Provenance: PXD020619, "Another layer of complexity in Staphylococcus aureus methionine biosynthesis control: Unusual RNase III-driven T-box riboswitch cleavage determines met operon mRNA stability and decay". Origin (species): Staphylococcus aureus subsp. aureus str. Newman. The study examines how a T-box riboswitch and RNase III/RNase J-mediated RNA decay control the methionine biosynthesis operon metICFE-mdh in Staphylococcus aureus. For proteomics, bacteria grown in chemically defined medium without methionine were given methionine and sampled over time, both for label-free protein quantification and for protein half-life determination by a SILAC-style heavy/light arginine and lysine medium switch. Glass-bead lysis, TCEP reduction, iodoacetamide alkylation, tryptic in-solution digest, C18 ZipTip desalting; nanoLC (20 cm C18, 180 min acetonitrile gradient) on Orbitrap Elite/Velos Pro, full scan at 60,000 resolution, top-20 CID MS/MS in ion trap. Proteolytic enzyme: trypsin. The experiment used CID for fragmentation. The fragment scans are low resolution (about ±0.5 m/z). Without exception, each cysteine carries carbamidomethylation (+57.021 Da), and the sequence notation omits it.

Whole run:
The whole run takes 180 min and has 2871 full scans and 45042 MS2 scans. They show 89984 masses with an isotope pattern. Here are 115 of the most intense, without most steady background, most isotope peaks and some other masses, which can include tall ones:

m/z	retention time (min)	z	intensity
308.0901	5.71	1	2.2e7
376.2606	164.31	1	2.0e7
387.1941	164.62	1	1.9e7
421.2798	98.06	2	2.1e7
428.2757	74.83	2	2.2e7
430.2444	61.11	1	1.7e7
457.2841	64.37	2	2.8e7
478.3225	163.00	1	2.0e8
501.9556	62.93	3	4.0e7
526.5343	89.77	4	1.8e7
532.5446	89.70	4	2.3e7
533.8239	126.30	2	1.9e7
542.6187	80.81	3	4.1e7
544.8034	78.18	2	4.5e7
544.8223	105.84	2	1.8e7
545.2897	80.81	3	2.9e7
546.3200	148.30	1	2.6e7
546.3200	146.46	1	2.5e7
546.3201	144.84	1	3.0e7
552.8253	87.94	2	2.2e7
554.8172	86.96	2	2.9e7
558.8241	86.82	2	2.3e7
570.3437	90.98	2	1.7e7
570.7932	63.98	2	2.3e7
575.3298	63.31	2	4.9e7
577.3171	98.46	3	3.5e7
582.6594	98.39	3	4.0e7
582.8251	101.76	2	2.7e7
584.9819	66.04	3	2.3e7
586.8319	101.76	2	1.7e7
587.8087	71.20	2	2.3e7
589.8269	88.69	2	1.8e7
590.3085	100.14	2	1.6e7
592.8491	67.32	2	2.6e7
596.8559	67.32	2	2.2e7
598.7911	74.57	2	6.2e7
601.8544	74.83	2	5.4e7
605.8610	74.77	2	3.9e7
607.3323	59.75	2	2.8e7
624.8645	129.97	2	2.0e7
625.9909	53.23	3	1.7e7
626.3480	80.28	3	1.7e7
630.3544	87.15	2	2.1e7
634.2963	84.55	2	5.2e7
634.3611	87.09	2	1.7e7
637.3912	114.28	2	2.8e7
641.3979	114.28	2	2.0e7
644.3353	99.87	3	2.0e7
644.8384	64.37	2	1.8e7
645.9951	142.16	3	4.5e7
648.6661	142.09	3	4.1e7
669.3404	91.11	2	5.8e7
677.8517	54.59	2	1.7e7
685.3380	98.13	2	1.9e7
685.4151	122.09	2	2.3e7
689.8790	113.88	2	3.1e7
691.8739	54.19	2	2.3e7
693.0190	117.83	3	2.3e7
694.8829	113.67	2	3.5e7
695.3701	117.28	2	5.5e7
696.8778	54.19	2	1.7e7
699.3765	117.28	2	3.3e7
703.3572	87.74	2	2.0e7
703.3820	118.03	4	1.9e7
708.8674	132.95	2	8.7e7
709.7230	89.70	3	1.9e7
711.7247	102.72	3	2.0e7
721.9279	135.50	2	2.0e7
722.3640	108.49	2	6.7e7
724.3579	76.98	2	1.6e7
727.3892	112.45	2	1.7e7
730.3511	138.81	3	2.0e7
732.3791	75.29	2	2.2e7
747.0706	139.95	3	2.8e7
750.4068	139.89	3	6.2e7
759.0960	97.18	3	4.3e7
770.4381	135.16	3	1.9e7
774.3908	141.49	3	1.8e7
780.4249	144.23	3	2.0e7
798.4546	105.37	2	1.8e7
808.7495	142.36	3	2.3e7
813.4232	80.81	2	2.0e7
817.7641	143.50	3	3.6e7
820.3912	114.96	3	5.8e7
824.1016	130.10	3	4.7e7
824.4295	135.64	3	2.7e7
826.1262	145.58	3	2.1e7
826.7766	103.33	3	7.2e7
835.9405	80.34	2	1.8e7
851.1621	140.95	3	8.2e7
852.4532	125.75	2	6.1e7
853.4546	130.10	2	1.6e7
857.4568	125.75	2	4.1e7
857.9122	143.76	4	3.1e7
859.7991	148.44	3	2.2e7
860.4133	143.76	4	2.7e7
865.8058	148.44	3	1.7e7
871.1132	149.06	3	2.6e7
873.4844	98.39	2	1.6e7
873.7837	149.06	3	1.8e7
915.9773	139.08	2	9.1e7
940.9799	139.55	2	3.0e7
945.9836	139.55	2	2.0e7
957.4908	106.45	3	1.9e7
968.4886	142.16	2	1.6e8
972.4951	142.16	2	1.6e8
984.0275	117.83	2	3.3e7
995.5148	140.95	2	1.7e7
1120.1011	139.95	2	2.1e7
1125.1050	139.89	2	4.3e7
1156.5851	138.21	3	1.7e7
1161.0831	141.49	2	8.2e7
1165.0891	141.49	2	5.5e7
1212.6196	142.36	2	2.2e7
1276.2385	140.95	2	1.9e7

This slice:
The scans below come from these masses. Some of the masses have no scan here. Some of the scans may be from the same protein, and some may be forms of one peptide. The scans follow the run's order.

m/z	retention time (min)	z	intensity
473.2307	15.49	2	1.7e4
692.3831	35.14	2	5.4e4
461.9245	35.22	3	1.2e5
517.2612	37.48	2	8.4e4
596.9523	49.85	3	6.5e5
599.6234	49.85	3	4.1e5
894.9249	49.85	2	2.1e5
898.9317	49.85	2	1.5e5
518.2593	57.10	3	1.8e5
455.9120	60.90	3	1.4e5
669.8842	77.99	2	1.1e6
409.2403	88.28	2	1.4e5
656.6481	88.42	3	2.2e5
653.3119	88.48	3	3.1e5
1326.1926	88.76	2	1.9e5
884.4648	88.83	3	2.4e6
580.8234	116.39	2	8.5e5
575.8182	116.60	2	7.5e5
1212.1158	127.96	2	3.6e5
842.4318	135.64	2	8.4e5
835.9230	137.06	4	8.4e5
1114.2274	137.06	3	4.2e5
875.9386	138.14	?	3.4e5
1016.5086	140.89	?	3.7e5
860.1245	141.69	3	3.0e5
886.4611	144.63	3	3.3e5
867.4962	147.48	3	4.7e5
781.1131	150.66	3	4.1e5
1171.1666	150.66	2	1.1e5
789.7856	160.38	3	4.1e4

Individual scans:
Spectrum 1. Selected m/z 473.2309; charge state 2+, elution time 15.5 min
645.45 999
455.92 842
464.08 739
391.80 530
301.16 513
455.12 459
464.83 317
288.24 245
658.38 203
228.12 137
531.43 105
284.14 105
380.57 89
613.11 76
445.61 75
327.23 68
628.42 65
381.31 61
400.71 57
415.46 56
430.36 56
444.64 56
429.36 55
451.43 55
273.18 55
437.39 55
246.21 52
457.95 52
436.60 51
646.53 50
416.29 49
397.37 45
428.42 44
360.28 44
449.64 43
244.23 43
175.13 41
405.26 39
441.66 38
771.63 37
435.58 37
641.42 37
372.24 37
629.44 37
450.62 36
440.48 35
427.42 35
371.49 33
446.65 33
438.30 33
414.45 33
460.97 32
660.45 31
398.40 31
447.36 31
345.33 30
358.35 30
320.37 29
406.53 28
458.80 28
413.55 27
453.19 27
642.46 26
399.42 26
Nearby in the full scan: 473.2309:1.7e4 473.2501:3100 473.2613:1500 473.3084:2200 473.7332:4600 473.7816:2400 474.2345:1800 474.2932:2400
Best candidate: YHNNEIR
P(correct): 98%
Peak annotations:
175.13: y1
273.18: a2
284.14: b2-NH3
288.24: y2
301.16: b2
391.80: y6^2
464.08: p-H2O^2
531.43: y4
628.42: y5-NH3
641.42: b5-NH3
645.45: y5
646.53: y5 13C
658.38: b5

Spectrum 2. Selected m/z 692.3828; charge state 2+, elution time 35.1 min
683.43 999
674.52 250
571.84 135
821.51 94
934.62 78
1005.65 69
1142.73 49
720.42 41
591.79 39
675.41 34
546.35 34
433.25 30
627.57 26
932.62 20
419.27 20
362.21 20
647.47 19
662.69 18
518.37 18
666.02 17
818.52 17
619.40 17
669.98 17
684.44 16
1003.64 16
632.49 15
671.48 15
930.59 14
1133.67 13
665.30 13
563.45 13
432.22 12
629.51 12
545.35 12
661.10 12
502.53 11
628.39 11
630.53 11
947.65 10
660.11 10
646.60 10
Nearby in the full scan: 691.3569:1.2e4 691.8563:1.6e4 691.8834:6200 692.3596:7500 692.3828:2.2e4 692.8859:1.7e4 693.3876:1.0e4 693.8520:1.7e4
Best candidate: QLHALTTTVGQSK
P(correct): 99%
Peak annotations:
419.27: y4
433.25: b4-NH3
546.35: b5-NH3
571.84: y11^2
683.43: p-H2O^2
720.42: y7
821.51: y8
934.62: y9
1142.73: y11

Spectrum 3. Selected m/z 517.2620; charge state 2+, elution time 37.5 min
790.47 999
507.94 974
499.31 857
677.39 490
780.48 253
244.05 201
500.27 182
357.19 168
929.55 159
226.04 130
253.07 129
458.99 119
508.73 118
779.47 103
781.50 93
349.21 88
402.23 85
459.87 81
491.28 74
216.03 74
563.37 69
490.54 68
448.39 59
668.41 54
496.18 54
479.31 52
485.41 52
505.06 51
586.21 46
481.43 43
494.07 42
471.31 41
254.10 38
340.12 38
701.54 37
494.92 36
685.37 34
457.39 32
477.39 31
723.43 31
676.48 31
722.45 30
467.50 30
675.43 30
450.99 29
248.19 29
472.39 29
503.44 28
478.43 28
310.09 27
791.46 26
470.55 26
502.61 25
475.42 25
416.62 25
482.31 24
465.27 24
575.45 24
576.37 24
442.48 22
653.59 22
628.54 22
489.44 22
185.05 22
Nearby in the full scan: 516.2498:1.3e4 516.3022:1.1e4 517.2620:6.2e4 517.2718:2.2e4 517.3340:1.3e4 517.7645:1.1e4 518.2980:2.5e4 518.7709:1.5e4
Best candidate: NELNDVTTK
P(correct): 99%
Peak annotations:
226.04: b2-H2O
244.05: b2
248.19: y2
340.12: b3-NH3
349.21: y3
357.19: b3
448.39: y4
471.31: b4
507.94: p-H2O^2
563.37: y5
586.21: b5
668.41: b6-NH3
677.39: y6
685.37: b6
790.47: y7
791.46: y7 13C

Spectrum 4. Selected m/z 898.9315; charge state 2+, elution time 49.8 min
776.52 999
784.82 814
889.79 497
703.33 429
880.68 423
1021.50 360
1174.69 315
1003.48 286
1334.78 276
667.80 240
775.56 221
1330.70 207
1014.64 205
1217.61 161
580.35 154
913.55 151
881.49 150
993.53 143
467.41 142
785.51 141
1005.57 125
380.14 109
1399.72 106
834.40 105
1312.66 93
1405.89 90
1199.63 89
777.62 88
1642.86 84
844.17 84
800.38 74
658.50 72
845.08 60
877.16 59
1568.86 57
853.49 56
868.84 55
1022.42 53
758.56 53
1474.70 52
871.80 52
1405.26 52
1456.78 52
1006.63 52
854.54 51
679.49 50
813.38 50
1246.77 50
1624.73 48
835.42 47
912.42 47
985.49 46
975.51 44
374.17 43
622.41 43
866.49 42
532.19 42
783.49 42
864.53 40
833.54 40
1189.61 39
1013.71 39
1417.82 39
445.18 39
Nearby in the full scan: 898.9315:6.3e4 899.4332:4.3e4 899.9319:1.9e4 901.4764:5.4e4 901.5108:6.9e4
Best candidate: EVYACCTHPVLSGPAK[+8.0142]
P(correct): 99%
Peak annotations:
374.17: b3-H2O
380.14: y4 or y8-H2O^2
445.18: b4-H2O
467.41: y5
580.35: y6
667.80: y12^2
679.49: y7
703.33: y13^2
758.56: y8-H2O
776.52: y8
777.62: y8 13C
783.49: b6
784.82: y14^2
834.40: y15^2
866.49: b7-H2O
889.79: p-H2O^2
913.55: y9
993.53: a8
1003.48: b8-H2O
1014.64: y10
1021.50: b8
1022.42: b8 13C
1174.69: y11
1189.61: a10
1199.63: b10-H2O
1217.61: b10
1312.66: b11-H2O
1330.70: b11
1334.78: y12
1399.72: b12-H2O
1405.89: y13
1417.82: b12
1456.78: b13-H2O
1474.70: b13
1568.86: y14
1624.73: b15-H2O
1642.86: b15

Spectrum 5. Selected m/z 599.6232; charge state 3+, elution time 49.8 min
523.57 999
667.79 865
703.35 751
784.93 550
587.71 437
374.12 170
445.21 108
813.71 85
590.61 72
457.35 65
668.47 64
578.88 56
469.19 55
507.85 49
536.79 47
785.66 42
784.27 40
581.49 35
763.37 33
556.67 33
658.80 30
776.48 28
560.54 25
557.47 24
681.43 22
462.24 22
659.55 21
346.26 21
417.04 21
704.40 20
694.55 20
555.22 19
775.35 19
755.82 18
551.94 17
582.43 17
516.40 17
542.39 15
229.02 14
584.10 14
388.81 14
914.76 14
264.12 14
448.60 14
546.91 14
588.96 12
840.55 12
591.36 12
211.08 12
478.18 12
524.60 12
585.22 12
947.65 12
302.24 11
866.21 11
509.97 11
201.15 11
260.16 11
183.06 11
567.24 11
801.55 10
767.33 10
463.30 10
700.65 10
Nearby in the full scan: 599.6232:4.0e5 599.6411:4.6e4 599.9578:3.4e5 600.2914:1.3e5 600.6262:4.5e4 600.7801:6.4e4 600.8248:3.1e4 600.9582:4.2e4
The same neutral mass as scan 4, in a different charge state and at about the same time. The peaks in common include that scan's y8, y12^2, y13^2 and y14^2.
Best candidate: EVYACCTHPVLSGPAK[+8.0142]
P(correct): 90%
Peak annotations:
374.12: b3-H2O
445.21: b4-H2O
457.35: y9^2
507.85: y10^2
523.57: y14^3
578.88: y11-H2O^2
587.71: y11^2
658.80: y12-H2O^2
667.79: y12^2
703.35: y13^2
776.48: y8
784.93: y14^2
813.71: b15-NH3^2

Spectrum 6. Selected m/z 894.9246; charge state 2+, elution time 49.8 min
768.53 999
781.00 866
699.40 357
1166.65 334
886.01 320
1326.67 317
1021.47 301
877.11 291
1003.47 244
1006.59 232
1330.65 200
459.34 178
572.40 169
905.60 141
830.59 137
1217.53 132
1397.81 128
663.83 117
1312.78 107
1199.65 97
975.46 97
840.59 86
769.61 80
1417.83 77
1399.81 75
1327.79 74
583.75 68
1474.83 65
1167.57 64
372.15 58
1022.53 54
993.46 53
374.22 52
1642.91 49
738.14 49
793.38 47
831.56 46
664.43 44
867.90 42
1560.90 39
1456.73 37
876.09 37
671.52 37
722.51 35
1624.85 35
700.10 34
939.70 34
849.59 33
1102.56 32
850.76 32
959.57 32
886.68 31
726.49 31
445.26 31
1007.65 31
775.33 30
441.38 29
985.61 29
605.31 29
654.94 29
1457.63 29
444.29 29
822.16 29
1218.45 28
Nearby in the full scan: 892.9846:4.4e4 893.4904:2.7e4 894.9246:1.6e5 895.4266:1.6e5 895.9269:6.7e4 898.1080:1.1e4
Compared with scan 5, the neutral mass is about 8.01 Da lighter. Moved by the same mass, divided by the ion's charge: scan 5's y8 to 768.53, y12^2 to 663.83, y13^2 to 699.40, y14^2 to 781.00.
Best candidate: EVYACCTHPVLSGPAK
P(correct): 99%
Peak annotations:
372.15: y4
374.22: b3-H2O
441.38: y5-H2O
445.26: b4-H2O
459.34: y5
572.40: y6
605.31: b5-H2O
663.83: y12^2
671.52: y7
699.40: y13^2
768.53: y8
769.61: y8 13C
781.00: y14^2
830.59: y15^2
886.01: p-H2O^2
905.60: y9
993.46: a8
1003.47: b8-H2O
1006.59: y10
1007.65: y10 13C
1021.47: b8
1022.53: b8 13C
1166.65: y11
1167.57: y11 13C
1199.65: b10-H2O
1217.53: b10
1218.45: b10 13C
1312.78: b11-H2O
1326.67: y12
1327.79: y12 13C
1330.65: b11
1397.81: y13
1399.81: b12-H2O
1456.73: b13-H2O
1457.63: b13-H2O 13C
1474.83: b13
1560.90: y14
1624.85: b15-H2O

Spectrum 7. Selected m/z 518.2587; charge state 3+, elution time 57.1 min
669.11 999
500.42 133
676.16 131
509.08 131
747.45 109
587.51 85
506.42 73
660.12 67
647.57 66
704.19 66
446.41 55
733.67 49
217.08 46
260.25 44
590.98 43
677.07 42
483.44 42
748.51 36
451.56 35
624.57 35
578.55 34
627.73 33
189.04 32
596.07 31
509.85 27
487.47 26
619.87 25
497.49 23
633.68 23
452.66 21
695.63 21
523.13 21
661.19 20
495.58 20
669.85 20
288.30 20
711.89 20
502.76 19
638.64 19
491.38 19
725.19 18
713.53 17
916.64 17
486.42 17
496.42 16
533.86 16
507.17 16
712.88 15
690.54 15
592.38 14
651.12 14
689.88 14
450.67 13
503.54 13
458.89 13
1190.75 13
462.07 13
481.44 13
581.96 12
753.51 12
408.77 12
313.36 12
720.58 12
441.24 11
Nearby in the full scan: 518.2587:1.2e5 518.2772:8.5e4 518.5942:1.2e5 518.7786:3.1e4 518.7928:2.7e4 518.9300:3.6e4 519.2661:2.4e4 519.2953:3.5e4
Best candidate: SEYEKYEHNILK
P(correct): 99%
Peak annotations:
189.04: a2
217.08: b2
260.25: y2
446.41: y10^3
487.47: y4
509.08: b4
523.13: y8^2
587.51: y9^2
590.98: b9^2
624.57: y5
647.57: b10^2
669.11: y10^2
704.19: b11^2
733.67: y11^2

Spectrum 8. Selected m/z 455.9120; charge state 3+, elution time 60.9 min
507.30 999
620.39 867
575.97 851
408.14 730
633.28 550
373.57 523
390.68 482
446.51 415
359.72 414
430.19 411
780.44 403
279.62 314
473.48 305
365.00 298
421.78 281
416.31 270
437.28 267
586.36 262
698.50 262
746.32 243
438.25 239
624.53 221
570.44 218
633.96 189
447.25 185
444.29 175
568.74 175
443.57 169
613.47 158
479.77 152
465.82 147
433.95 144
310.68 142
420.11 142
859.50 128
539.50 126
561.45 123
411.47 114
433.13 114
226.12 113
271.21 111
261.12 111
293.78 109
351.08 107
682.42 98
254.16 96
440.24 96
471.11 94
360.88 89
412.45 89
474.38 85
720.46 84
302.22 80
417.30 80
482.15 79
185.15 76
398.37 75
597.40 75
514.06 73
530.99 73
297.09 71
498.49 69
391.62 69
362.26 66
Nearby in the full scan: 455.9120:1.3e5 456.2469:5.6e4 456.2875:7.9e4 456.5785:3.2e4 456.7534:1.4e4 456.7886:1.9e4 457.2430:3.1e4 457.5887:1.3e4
Best candidate: TKENICIVFGGK
P(correct): 99%
Peak annotations:
254.16: y5^2
261.12: y3
293.78: b5^2
310.68: y6^2
373.57: b6^2
390.68: y7^2
408.14: y4
430.19: b7^2
447.25: y8^2
479.77: b8^2
507.30: y5
568.74: y10^2
586.36: b5
620.39: y6
633.28: y11^2
746.32: b6
780.44: y7
859.50: b7

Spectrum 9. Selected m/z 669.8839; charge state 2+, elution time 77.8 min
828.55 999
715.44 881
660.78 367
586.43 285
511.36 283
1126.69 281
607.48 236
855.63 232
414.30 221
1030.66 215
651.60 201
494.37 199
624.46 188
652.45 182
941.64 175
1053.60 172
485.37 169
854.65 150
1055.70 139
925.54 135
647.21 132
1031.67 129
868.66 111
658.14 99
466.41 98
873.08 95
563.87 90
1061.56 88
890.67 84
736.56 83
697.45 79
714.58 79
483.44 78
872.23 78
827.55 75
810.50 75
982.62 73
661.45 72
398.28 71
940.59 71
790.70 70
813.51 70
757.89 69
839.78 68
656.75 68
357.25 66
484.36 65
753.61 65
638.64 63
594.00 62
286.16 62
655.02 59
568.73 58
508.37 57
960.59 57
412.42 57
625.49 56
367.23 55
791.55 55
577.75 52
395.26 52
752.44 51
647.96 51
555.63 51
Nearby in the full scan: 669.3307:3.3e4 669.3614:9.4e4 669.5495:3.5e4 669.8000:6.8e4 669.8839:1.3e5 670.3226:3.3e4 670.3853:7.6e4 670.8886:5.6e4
Best candidate: LVANLIETAGATR[+10.0083]
P(correct): 99%
Peak annotations:
286.16: y2
357.25: y3
398.28: b4
414.30: y4
483.44: a5
485.37: y5
494.37: b5-NH3
511.36: b5
563.87: y11^2
586.43: y6
607.48: b6-NH3
624.46: b6
625.49: b6 13C
660.78: p-H2O^2
697.45: y7-H2O
715.44: y7
736.56: b7-NH3
753.61: b7
810.50: y8-H2O
828.55: y8
854.65: b8
925.54: b9
941.64: y9
982.62: b10
1053.60: b11
1055.70: y10
1126.69: y11

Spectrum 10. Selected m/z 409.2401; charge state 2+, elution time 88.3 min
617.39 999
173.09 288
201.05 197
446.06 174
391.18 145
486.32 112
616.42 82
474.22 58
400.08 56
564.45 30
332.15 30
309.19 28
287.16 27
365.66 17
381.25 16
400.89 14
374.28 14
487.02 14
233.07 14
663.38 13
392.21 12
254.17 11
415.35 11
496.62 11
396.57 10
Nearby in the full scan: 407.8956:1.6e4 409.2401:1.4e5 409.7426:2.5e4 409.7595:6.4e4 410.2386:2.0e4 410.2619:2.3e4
Best candidate: SLMAFLK[+8.0142]
P(correct): 99%
Peak annotations:
173.09: a2
201.05: b2
309.19: y5^2
332.15: b3
486.32: y4
617.39: y5
663.38: b6

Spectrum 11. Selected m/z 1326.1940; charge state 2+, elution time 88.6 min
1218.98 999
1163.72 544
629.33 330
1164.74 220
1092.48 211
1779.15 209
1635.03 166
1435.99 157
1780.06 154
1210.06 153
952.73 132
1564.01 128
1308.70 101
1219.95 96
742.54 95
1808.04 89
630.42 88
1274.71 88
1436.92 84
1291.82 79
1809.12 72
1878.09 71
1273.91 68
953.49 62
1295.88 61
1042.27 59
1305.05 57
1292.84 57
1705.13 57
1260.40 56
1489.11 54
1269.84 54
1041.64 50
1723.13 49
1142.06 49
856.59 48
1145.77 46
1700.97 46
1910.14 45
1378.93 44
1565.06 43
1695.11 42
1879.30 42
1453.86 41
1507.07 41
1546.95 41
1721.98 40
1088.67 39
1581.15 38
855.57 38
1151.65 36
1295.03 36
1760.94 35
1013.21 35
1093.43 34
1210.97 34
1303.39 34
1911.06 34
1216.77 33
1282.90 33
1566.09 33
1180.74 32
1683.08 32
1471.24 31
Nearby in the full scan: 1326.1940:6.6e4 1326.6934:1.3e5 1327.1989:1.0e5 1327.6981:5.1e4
Best candidate: NTPGVTGFVGSAGAGSKPNPLLPEEVR
P(correct): 99%
Peak annotations:
629.33: y5
630.42: y5 13C
742.54: y6
856.59: b9-NH3
952.73: y8
1013.21: y20^2
1041.64: y21^2
1088.67: b12
1092.48: y22^2
1163.72: y10
1164.74: y10 13C
1210.06: y25-H2O^2
1216.77: b14
1218.98: y25^2
1291.82: y11
1292.84: y11 13C
1378.93: y12
1435.99: y13
1436.92: y13 13C
1507.07: y14
1546.95: y15-NH3
1564.01: y15
1565.06: y15 13C
1635.03: y16
1683.08: b19-NH3
1721.98: y17
1723.13: y17 13C
1779.15: y18
1780.06: y18 13C
1878.09: y19
1910.14: b21
1911.06: b21 13C

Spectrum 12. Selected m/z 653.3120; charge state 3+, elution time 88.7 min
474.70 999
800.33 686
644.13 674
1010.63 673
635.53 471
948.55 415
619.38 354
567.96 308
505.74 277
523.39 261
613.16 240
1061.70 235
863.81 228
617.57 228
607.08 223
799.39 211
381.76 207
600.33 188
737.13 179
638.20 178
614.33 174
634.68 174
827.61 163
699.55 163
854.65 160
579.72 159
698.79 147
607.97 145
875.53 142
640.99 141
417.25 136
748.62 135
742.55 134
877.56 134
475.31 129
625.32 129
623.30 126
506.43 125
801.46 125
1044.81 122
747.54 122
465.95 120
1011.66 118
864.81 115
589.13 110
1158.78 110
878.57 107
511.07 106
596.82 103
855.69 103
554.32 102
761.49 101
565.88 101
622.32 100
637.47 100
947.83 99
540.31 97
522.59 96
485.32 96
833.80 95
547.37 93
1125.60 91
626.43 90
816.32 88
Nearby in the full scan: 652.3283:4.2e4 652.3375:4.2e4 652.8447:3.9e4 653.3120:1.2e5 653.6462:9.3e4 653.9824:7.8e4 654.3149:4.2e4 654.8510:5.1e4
Best candidate: HLEMHNADPISIDFYR
P(correct): 99%
Peak annotations:
381.76: b6^2
417.25: b7^2
474.70: b8^2
485.32: y3
505.74: y8^2
523.39: b9^2
600.33: y4
623.30: b11^2
800.33: y6
801.46: y6 13C
854.65: y14^2
948.55: b8
1010.63: y8
1011.66: y8 13C
1125.60: y9

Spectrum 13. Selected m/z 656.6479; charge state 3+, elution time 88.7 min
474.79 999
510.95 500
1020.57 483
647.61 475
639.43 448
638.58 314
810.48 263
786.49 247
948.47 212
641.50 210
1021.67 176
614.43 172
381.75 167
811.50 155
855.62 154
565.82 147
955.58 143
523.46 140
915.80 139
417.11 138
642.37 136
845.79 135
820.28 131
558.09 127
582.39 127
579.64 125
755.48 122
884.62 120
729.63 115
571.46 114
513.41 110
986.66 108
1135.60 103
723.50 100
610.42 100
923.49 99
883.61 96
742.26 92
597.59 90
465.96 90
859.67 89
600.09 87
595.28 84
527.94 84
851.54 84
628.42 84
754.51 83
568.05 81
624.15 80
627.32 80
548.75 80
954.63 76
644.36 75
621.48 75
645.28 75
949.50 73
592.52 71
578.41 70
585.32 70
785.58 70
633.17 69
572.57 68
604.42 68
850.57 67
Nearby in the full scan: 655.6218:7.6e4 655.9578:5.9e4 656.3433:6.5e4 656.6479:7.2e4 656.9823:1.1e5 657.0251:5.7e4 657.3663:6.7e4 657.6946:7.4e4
Compared with scan 12, the neutral mass is about 10.01 Da heavier. The peaks in common include that scan's b6^2, b8, b8^2 and b9^2. Shifted by that mass, divided by the ion's charge: that scan's y4 to 610.42, y6 to 810.48, y8 to 1020.57, y8^2 to 510.95, y9 to 1135.60.
Best candidate: HLEMHNADPISIDFYR[+10.0083]
P(correct): 99%
Peak annotations:
381.75: b6^2
465.96: b8-H2O^2
474.79: b8^2
510.95: y8^2
523.46: b9^2
610.42: y4
614.43: b11-H2O^2
723.50: y5
729.63: y12^2
810.48: y6
811.50: y6 13C
850.57: y14-H2O^2
859.67: y14^2
883.61: b15-H2O^2
923.49: y7
948.47: b8
949.50: b8 13C
1020.57: y8
1021.67: y8 13C
1135.60: y9

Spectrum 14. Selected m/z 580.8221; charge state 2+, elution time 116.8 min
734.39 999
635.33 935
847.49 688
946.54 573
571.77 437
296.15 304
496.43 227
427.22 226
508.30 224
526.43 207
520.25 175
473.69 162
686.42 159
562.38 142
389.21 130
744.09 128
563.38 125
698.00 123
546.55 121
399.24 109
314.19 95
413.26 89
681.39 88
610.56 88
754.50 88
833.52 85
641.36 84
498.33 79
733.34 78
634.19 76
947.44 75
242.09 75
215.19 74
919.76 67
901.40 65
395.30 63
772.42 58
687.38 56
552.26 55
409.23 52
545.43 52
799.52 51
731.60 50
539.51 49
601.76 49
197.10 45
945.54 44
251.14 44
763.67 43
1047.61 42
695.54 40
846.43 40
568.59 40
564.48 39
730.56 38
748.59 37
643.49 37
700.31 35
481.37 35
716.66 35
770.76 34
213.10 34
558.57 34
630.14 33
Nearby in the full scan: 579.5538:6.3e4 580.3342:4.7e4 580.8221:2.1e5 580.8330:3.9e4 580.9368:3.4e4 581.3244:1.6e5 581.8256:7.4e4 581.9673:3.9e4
Best candidate: LTVLVDMFGR[+10.0083]
P(correct): 99%
Peak annotations:
197.10: b2-H2O
215.19: b2
242.09: y2
296.15: b3-H2O
314.19: b3
389.21: y3
399.24: a4
409.23: b4-H2O
427.22: b4
473.69: y8^2
508.30: b5-H2O
520.25: y4
526.43: b5
571.77: p-H2O^2
635.33: y5
641.36: b6
734.39: y6
754.50: b7-H2O
772.42: b7
847.49: y7
946.54: y8
947.44: y8 13C
1047.61: y9

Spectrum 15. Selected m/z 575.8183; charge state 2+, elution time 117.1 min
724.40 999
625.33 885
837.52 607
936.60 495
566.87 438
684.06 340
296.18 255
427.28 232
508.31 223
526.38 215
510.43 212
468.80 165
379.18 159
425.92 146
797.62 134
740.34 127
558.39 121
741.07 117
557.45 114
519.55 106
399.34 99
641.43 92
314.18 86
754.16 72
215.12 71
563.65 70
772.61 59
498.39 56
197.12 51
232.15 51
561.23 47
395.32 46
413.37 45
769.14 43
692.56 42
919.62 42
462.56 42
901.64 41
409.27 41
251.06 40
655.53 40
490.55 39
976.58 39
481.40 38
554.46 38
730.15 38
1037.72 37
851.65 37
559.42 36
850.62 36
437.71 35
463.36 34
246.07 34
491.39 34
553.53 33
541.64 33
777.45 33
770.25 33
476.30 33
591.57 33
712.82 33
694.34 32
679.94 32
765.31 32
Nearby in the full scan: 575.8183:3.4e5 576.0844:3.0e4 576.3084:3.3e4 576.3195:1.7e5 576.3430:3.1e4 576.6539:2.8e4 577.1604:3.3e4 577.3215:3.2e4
Compared with scan 14, the neutral mass is about 10.01 Da lighter. The peaks in common include that scan's b3, b4, b5, b6 and b7. Shifted by that mass: scan 14's y2 to 232.15, y3 to 379.18, y4 to 510.43, y5 to 625.33, y6 to 724.40.
Best candidate: LTVLVDMFGR
P(correct): 99%
Peak annotations:
197.12: b2-H2O
232.15: y2
296.18: b3-H2O
314.18: b3
379.18: y3
399.34: a4
409.27: b4-H2O
427.28: b4
468.80: y8^2
498.39: a5
508.31: b5-H2O
510.43: y4
519.55: y9^2
526.38: b5
566.87: p-H2O^2
625.33: y5
641.43: b6
724.40: y6
772.61: b7
837.52: y7
901.64: b8-H2O
936.60: y8
976.58: b9
1037.72: y9

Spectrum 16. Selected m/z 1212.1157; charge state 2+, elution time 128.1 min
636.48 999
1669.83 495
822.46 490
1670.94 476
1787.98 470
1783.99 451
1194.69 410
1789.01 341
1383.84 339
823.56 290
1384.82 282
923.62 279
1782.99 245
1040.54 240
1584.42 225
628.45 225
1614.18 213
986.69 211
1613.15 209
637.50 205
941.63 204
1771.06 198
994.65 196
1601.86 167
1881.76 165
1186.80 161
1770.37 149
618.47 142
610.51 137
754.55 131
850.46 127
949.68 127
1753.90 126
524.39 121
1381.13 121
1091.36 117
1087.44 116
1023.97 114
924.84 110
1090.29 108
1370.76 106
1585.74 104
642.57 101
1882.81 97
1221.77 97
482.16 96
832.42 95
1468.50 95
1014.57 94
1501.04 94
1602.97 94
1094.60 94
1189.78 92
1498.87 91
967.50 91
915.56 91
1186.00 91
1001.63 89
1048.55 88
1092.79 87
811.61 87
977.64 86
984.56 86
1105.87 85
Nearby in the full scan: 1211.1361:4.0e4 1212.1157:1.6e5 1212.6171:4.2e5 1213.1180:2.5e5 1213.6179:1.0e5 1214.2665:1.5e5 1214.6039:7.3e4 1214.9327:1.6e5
Best candidate: EIEVAVLGNDYPEATWPGEVVK[+8.0142]
P(correct): 99%
Peak annotations:
524.39: b5-H2O
618.47: y6-H2O
636.48: y6
637.50: y6 13C
754.55: b7
811.61: b8
822.46: y7
823.56: y7 13C
923.62: y8
941.63: y17^2
994.65: y9
1040.54: b10
1091.36: y20^2
1383.84: y12
1384.82: y12 13C
1498.87: y13
1601.86: b15
1602.97: b15 13C
1669.83: y15
1670.94: y15 13C
1782.99: y16
1787.98: b16
1789.01: b16 13C

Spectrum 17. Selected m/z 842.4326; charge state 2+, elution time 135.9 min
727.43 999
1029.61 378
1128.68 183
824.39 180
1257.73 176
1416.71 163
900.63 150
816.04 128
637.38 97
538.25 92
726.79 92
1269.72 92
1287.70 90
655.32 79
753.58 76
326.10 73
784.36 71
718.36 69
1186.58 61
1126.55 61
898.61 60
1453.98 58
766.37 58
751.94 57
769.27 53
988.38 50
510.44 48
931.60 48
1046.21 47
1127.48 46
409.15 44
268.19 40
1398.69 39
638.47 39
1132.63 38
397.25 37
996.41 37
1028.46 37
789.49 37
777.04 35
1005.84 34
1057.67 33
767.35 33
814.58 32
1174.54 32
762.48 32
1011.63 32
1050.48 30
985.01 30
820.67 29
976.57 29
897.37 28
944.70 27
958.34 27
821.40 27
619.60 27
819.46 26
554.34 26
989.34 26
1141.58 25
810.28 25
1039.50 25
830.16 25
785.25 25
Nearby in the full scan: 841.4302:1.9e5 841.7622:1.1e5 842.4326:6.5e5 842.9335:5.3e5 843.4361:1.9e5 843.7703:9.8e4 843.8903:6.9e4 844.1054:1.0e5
Best candidate: ETPVEVEFDQIEK[+8.0142]L
P(correct): 99%
Peak annotations:
268.19: y2
397.25: y3
510.44: y4
538.25: b5-H2O
637.38: b6-H2O
655.32: b6
727.43: y12^2
753.58: y6
766.37: b7-H2O
767.35: b7-H2O 13C
784.36: b7
785.25: b7 13C
900.63: y7
931.60: b8
1011.63: y8-H2O
1028.46: b9-H2O
1029.61: y8
1128.68: y9
1174.54: b10
1257.73: y10
1269.72: b11-H2O
1287.70: b11
1398.69: b12-H2O
1416.71: b12
1453.98: y12

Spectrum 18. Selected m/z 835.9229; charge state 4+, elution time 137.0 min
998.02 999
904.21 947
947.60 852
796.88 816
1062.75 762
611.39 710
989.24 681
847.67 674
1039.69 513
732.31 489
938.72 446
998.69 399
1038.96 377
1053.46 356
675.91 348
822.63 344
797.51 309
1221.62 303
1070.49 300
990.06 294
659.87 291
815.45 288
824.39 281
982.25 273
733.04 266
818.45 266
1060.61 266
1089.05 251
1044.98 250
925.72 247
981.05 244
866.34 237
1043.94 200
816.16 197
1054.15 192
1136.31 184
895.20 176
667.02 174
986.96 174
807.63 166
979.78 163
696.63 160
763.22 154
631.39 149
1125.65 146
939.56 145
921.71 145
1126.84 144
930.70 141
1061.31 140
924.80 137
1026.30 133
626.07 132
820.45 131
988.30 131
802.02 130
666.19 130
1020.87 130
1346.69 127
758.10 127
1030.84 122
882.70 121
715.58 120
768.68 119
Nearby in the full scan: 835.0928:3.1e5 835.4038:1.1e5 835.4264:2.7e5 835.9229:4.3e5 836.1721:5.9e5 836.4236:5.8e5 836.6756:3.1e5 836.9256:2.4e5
Best candidate: FVK[+8.0142]DDLNDDFETSLTELEPLEK[+8.0142]DAYIVR[+10.0083]
P(correct): 99%
Peak annotations:
611.39: y10^2
631.39: y5
675.91: y11^2
824.39: b14^2
847.67: y14^2
882.70: y7
904.21: y15^2
947.60: y16^2
986.96: y25^3 or b17-H2O^2
998.02: y17^2
1060.61: b18^2
1062.75: y18^2
1070.49: b9
1136.31: y19^2
1221.62: y10
1346.69: b11

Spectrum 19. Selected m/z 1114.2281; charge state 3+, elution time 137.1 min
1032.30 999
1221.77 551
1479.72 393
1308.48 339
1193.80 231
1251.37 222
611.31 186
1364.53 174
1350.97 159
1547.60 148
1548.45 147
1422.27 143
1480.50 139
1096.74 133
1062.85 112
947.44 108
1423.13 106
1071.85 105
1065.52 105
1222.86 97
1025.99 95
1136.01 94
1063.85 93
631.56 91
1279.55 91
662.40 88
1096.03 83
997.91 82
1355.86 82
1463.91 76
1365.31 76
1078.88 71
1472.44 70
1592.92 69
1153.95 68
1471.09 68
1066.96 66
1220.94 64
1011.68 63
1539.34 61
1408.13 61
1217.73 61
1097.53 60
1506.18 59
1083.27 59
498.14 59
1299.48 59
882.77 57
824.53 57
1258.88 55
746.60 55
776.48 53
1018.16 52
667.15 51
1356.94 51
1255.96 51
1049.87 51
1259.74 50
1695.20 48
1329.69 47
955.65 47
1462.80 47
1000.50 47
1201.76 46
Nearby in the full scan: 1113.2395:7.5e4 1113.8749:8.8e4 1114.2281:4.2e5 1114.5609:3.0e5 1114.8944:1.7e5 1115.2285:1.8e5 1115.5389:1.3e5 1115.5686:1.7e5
The same neutral mass as scan 18, in a different charge state and at about the same time. The peaks in common include that scan's b14^2, y5, y7, y10, y16^2, y18^2 and y19^2.
Best candidate: FVK[+8.0142]DDLNDDFETSLTELEPLEK[+8.0142]DAYIVR[+10.0083]
P(correct): 99%
Peak annotations:
631.56: y5
746.60: y6
824.53: b14^2
882.77: y7
947.44: y16^2
955.65: b8
1011.68: y8
1032.30: y26^3
1062.85: y18^2
1065.52: y27^3
1136.01: y19^2
1193.80: y20^2
1217.73: b10
1221.77: y10
1222.86: y10 13C
1251.37: y21^2
1308.48: y22^2
1329.69: b11-NH3
1350.97: y11
1355.86: b23^2 or y23-H2O^2
1422.27: y24^2
1463.91: y12
1479.72: y25^2
1592.92: y13

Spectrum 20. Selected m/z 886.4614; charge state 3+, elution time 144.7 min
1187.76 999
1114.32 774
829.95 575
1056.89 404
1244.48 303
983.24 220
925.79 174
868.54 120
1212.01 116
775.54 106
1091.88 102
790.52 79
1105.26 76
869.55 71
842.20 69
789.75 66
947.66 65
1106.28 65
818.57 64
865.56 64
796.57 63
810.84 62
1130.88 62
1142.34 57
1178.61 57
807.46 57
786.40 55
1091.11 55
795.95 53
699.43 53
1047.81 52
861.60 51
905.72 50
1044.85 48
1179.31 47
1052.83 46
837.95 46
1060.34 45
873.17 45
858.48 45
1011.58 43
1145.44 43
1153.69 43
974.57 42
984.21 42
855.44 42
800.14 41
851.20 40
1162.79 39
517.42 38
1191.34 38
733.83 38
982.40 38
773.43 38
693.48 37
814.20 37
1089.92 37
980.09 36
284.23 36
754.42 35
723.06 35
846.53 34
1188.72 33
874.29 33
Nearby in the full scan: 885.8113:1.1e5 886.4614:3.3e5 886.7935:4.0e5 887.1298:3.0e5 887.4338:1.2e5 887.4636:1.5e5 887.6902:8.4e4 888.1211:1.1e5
Best candidate: AVIFDFDGTIIDTEQHLFNVINK[+8.0142]
P(correct): 99%
Peak annotations:
284.23: b3
693.48: b6
829.95: y21^3
846.53: y14^2
855.44: y7
865.56: b8
925.79: y16^2
983.24: y17^2
1056.89: y18^2
1114.32: y19^2
1187.76: y20^2
1244.48: y21^2

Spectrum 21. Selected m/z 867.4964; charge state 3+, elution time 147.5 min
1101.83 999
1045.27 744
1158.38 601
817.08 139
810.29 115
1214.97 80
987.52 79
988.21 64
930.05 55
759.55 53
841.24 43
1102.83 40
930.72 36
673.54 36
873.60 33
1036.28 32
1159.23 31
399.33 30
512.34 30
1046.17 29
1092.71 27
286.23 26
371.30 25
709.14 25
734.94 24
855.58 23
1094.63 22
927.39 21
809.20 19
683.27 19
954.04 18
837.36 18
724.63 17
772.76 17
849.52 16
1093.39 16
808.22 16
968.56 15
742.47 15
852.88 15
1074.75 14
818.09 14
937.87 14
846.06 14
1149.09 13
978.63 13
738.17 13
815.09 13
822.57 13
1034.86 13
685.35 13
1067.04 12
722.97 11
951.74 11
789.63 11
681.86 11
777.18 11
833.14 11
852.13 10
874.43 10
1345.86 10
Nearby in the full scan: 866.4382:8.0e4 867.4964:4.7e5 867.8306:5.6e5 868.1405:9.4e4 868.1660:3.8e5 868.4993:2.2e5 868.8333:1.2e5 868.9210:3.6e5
Best candidate: TAIIIDDIIDTAGTITLAAQALK[+8.0142]DK[+8.0142]
P(correct): 99%
Peak annotations:
286.23: b3
371.30: a4
399.33: b4
512.34: b5
673.54: y13^2
709.14: y14^2
734.94: y21^3
759.55: y15^2
810.29: y23^3
817.08: y16^2
855.58: b8
873.60: y17^2
930.05: y18^2
987.52: y19^2
1036.28: y20-H2O^2
1045.27: y20^2
1092.71: y21-H2O^2
1101.83: y21^2
1158.38: y22^2
1214.97: y23^2 or b24-H2O^2

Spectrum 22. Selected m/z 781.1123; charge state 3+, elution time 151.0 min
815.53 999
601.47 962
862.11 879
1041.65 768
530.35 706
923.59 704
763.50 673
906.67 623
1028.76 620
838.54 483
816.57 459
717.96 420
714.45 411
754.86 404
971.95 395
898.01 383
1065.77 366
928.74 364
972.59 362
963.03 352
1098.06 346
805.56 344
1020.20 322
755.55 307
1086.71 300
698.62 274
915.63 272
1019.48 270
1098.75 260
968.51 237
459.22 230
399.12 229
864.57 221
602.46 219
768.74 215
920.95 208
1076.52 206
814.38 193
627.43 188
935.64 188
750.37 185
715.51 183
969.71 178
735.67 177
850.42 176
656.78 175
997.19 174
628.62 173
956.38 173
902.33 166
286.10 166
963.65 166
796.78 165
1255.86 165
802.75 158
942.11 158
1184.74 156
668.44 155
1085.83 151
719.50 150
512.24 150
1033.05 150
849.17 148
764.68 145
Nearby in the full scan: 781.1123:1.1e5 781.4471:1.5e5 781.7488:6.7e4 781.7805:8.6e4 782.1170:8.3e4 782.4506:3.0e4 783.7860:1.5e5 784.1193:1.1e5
Relative to scan 21, this peptide measures about 259.15 Da lighter. Shared peaks include scan 21's b3. Shifted by that mass, divided by the ion's charge: that scan's y20^2 to 915.63 (y18^2 here), y21^2 to 971.95 (y19^2 here), y22^2 to 1028.76 (y20^2 here).
Best candidate: TAIIIDDIIDTAGTITLAAQALK
P(correct): 99%
Peak annotations:
286.10: b3
459.22: y4
530.35: y5
601.47: y6
602.46: y6 13C
627.43: b6
656.78: b13^2
698.62: b14-H2O^2
714.45: y7
715.51: y7 13C
805.56: b16-H2O^2
814.38: b16^2
815.53: y8
816.57: y8 13C
849.17: y17-H2O^2
862.11: b17-H2O^2
906.67: b18^2
915.63: y18^2
928.74: y9
942.11: b19^2
968.51: b9
971.95: y19^2
997.19: b20-H2O^2
1028.76: y20^2
1041.65: b21^2
1086.71: y11
1098.06: b22^2
1184.74: b11
1255.86: b12

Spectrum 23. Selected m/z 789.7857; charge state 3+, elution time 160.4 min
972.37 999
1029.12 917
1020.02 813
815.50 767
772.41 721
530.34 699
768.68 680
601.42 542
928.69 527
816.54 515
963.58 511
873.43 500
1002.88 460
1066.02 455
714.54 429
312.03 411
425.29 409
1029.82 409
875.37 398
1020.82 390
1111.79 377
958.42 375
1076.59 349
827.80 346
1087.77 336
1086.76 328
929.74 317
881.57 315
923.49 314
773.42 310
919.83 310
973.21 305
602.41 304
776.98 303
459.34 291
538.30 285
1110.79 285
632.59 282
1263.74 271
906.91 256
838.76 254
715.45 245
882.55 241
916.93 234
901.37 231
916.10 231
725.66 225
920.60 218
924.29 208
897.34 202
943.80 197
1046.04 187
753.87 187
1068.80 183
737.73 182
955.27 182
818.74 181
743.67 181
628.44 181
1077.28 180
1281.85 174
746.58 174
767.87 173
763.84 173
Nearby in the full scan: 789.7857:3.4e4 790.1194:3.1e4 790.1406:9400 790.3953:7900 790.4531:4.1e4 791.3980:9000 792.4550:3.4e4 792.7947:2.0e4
Against scan 22, this peptide measures about 26.02 Da heavier. Recurring here: that scan's y4, y5, y6, y7, y8, y9, y11 and y19^2. Moved by the same mass, divided by the ion's charge: that scan's b12 to 1281.85, b16^2 to 827.80, b18^2 to 919.83, b19^2 to 955.27.
Best candidate: [+26.0157]-TAIIIDDIIDTAGTITLAAQALK
P(correct): 90%
Peak annotations:
425.29: b4
459.34: y4
530.34: y5
538.30: b5
601.42: y6
632.59: b12-H2O^2
714.54: y7
715.45: y7 13C
767.87: b15-H2O^2
776.98: b15^2
815.50: y8
816.54: y8 13C
818.74: b16-H2O^2
827.80: b16^2
881.57: b8
919.83: b18^2
928.69: y9
929.74: y9 13C
955.27: b19^2
972.37: y19^2
1029.82: y10
1086.76: y11
1263.74: b12-H2O
1281.85: b12

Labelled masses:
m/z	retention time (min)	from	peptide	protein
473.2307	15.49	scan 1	YHNNEIR	pabC
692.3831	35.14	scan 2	QLHALTTTVGQSK	HesA/MoeB(Molybdopterin biosynthesis)/ThiF family protein (A0A0H3K8V9)
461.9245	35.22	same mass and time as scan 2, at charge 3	QLHALTTTVGQSK	HesA/MoeB(Molybdopterin biosynthesis)/ThiF family protein (A0A0H3K8V9)
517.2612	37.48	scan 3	NELNDVTTK	pabC
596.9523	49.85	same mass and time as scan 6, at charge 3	EVYACCTHPVLSGPAK	prs
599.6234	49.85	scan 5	EVYACCTHPVLSGPAK[+8.0142]	prs
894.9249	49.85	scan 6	EVYACCTHPVLSGPAK	prs
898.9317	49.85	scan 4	EVYACCTHPVLSGPAK[+8.0142]	prs
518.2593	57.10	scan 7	SEYEKYEHNILK	ddl
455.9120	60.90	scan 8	TKENICIVFGGK	ddl
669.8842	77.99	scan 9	LVANLIETAGATR[+10.0083]	prs
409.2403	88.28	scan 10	SLMAFLK[+8.0142]	Haloacid dehalogenase-like hydrolase (A0A0H3KIF3)
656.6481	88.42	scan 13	HLEMHNADPISIDFYR[+10.0083]	Haloacid dehalogenase-like hydrolase (A0A0H3KIF3)
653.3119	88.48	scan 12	HLEMHNADPISIDFYR	Haloacid dehalogenase-like hydrolase (A0A0H3KIF3)
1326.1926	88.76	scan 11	NTPGVTGFVGSAGAGSKPNPLLPEEVR	nusG
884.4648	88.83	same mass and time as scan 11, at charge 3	NTPGVTGFVGSAGAGSKPNPLLPEEVR	nusG
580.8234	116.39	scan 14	LTVLVDMFGR[+10.0083]	nusG
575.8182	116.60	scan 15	LTVLVDMFGR	nusG
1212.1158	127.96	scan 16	EIEVAVLGNDYPEATWPGEVVK[+8.0142]	ddl
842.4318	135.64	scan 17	ETPVEVEFDQIEK[+8.0142]L	nusG
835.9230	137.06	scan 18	FVK[+8.0142]DDLNDDFETSLTELEPLEK[+8.0142]DAYIVR[+10.0083]	ABC transporter ATP-binding protein (A0A0H3K7P8)
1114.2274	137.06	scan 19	FVK[+8.0142]DDLNDDFETSLTELEPLEK[+8.0142]DAYIVR[+10.0083]	ABC transporter ATP-binding protein (A0A0H3K7P8)
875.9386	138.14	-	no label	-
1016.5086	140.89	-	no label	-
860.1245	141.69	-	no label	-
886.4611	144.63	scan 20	AVIFDFDGTIIDTEQHLFNVINK[+8.0142]	Haloacid dehalogenase-like hydrolase (A0A0H3KIF3)
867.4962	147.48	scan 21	TAIIIDDIIDTAGTITLAAQALK[+8.0142]DK[+8.0142]	prs
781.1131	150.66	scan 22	TAIIIDDIIDTAGTITLAAQALK	prs
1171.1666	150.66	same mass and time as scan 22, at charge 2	TAIIIDDIIDTAGTITLAAQALK	prs
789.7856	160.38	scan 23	[+26.0157]-TAIIIDDIIDTAGTITLAAQALK	prs

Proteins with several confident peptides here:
- Scans 1 and 3: 2 peptides of 4-amino-4-deoxychorismate lyase (pabC, A0A0H3KBG6). These scans cover residues 42-50 and 179-185 of its 202 residues.
- Scans 4, 5, 6, 9, 21, 22 and 23: 4 peptides of Ribose-phosphate pyrophosphokinase (prs, P65236). These scans cover residues 118-130, 223-247 and 251-266 of its 321 residues.
- Scans 7, 8 and 16: 3 peptides of D-alanine--D-alanine ligase (ddl, A6QIS7). These scans cover residues 2-13, 153-164 and 220-241 of its 356 residues.
- Scans 10, 12, 13 and 20: 3 peptides of Haloacid dehalogenase-like hydrolase (NWMN_2221, A0A0H3KIF3). These scans cover residues 4-42 and 87-93 of its 211 residues.
- Scans 11, 14, 15 and 17: 3 peptides of Transcription termination/antitermination protein NusG (nusG, P0C1S3). These scans cover residues 86-112 and 159-182 of its 182 residues.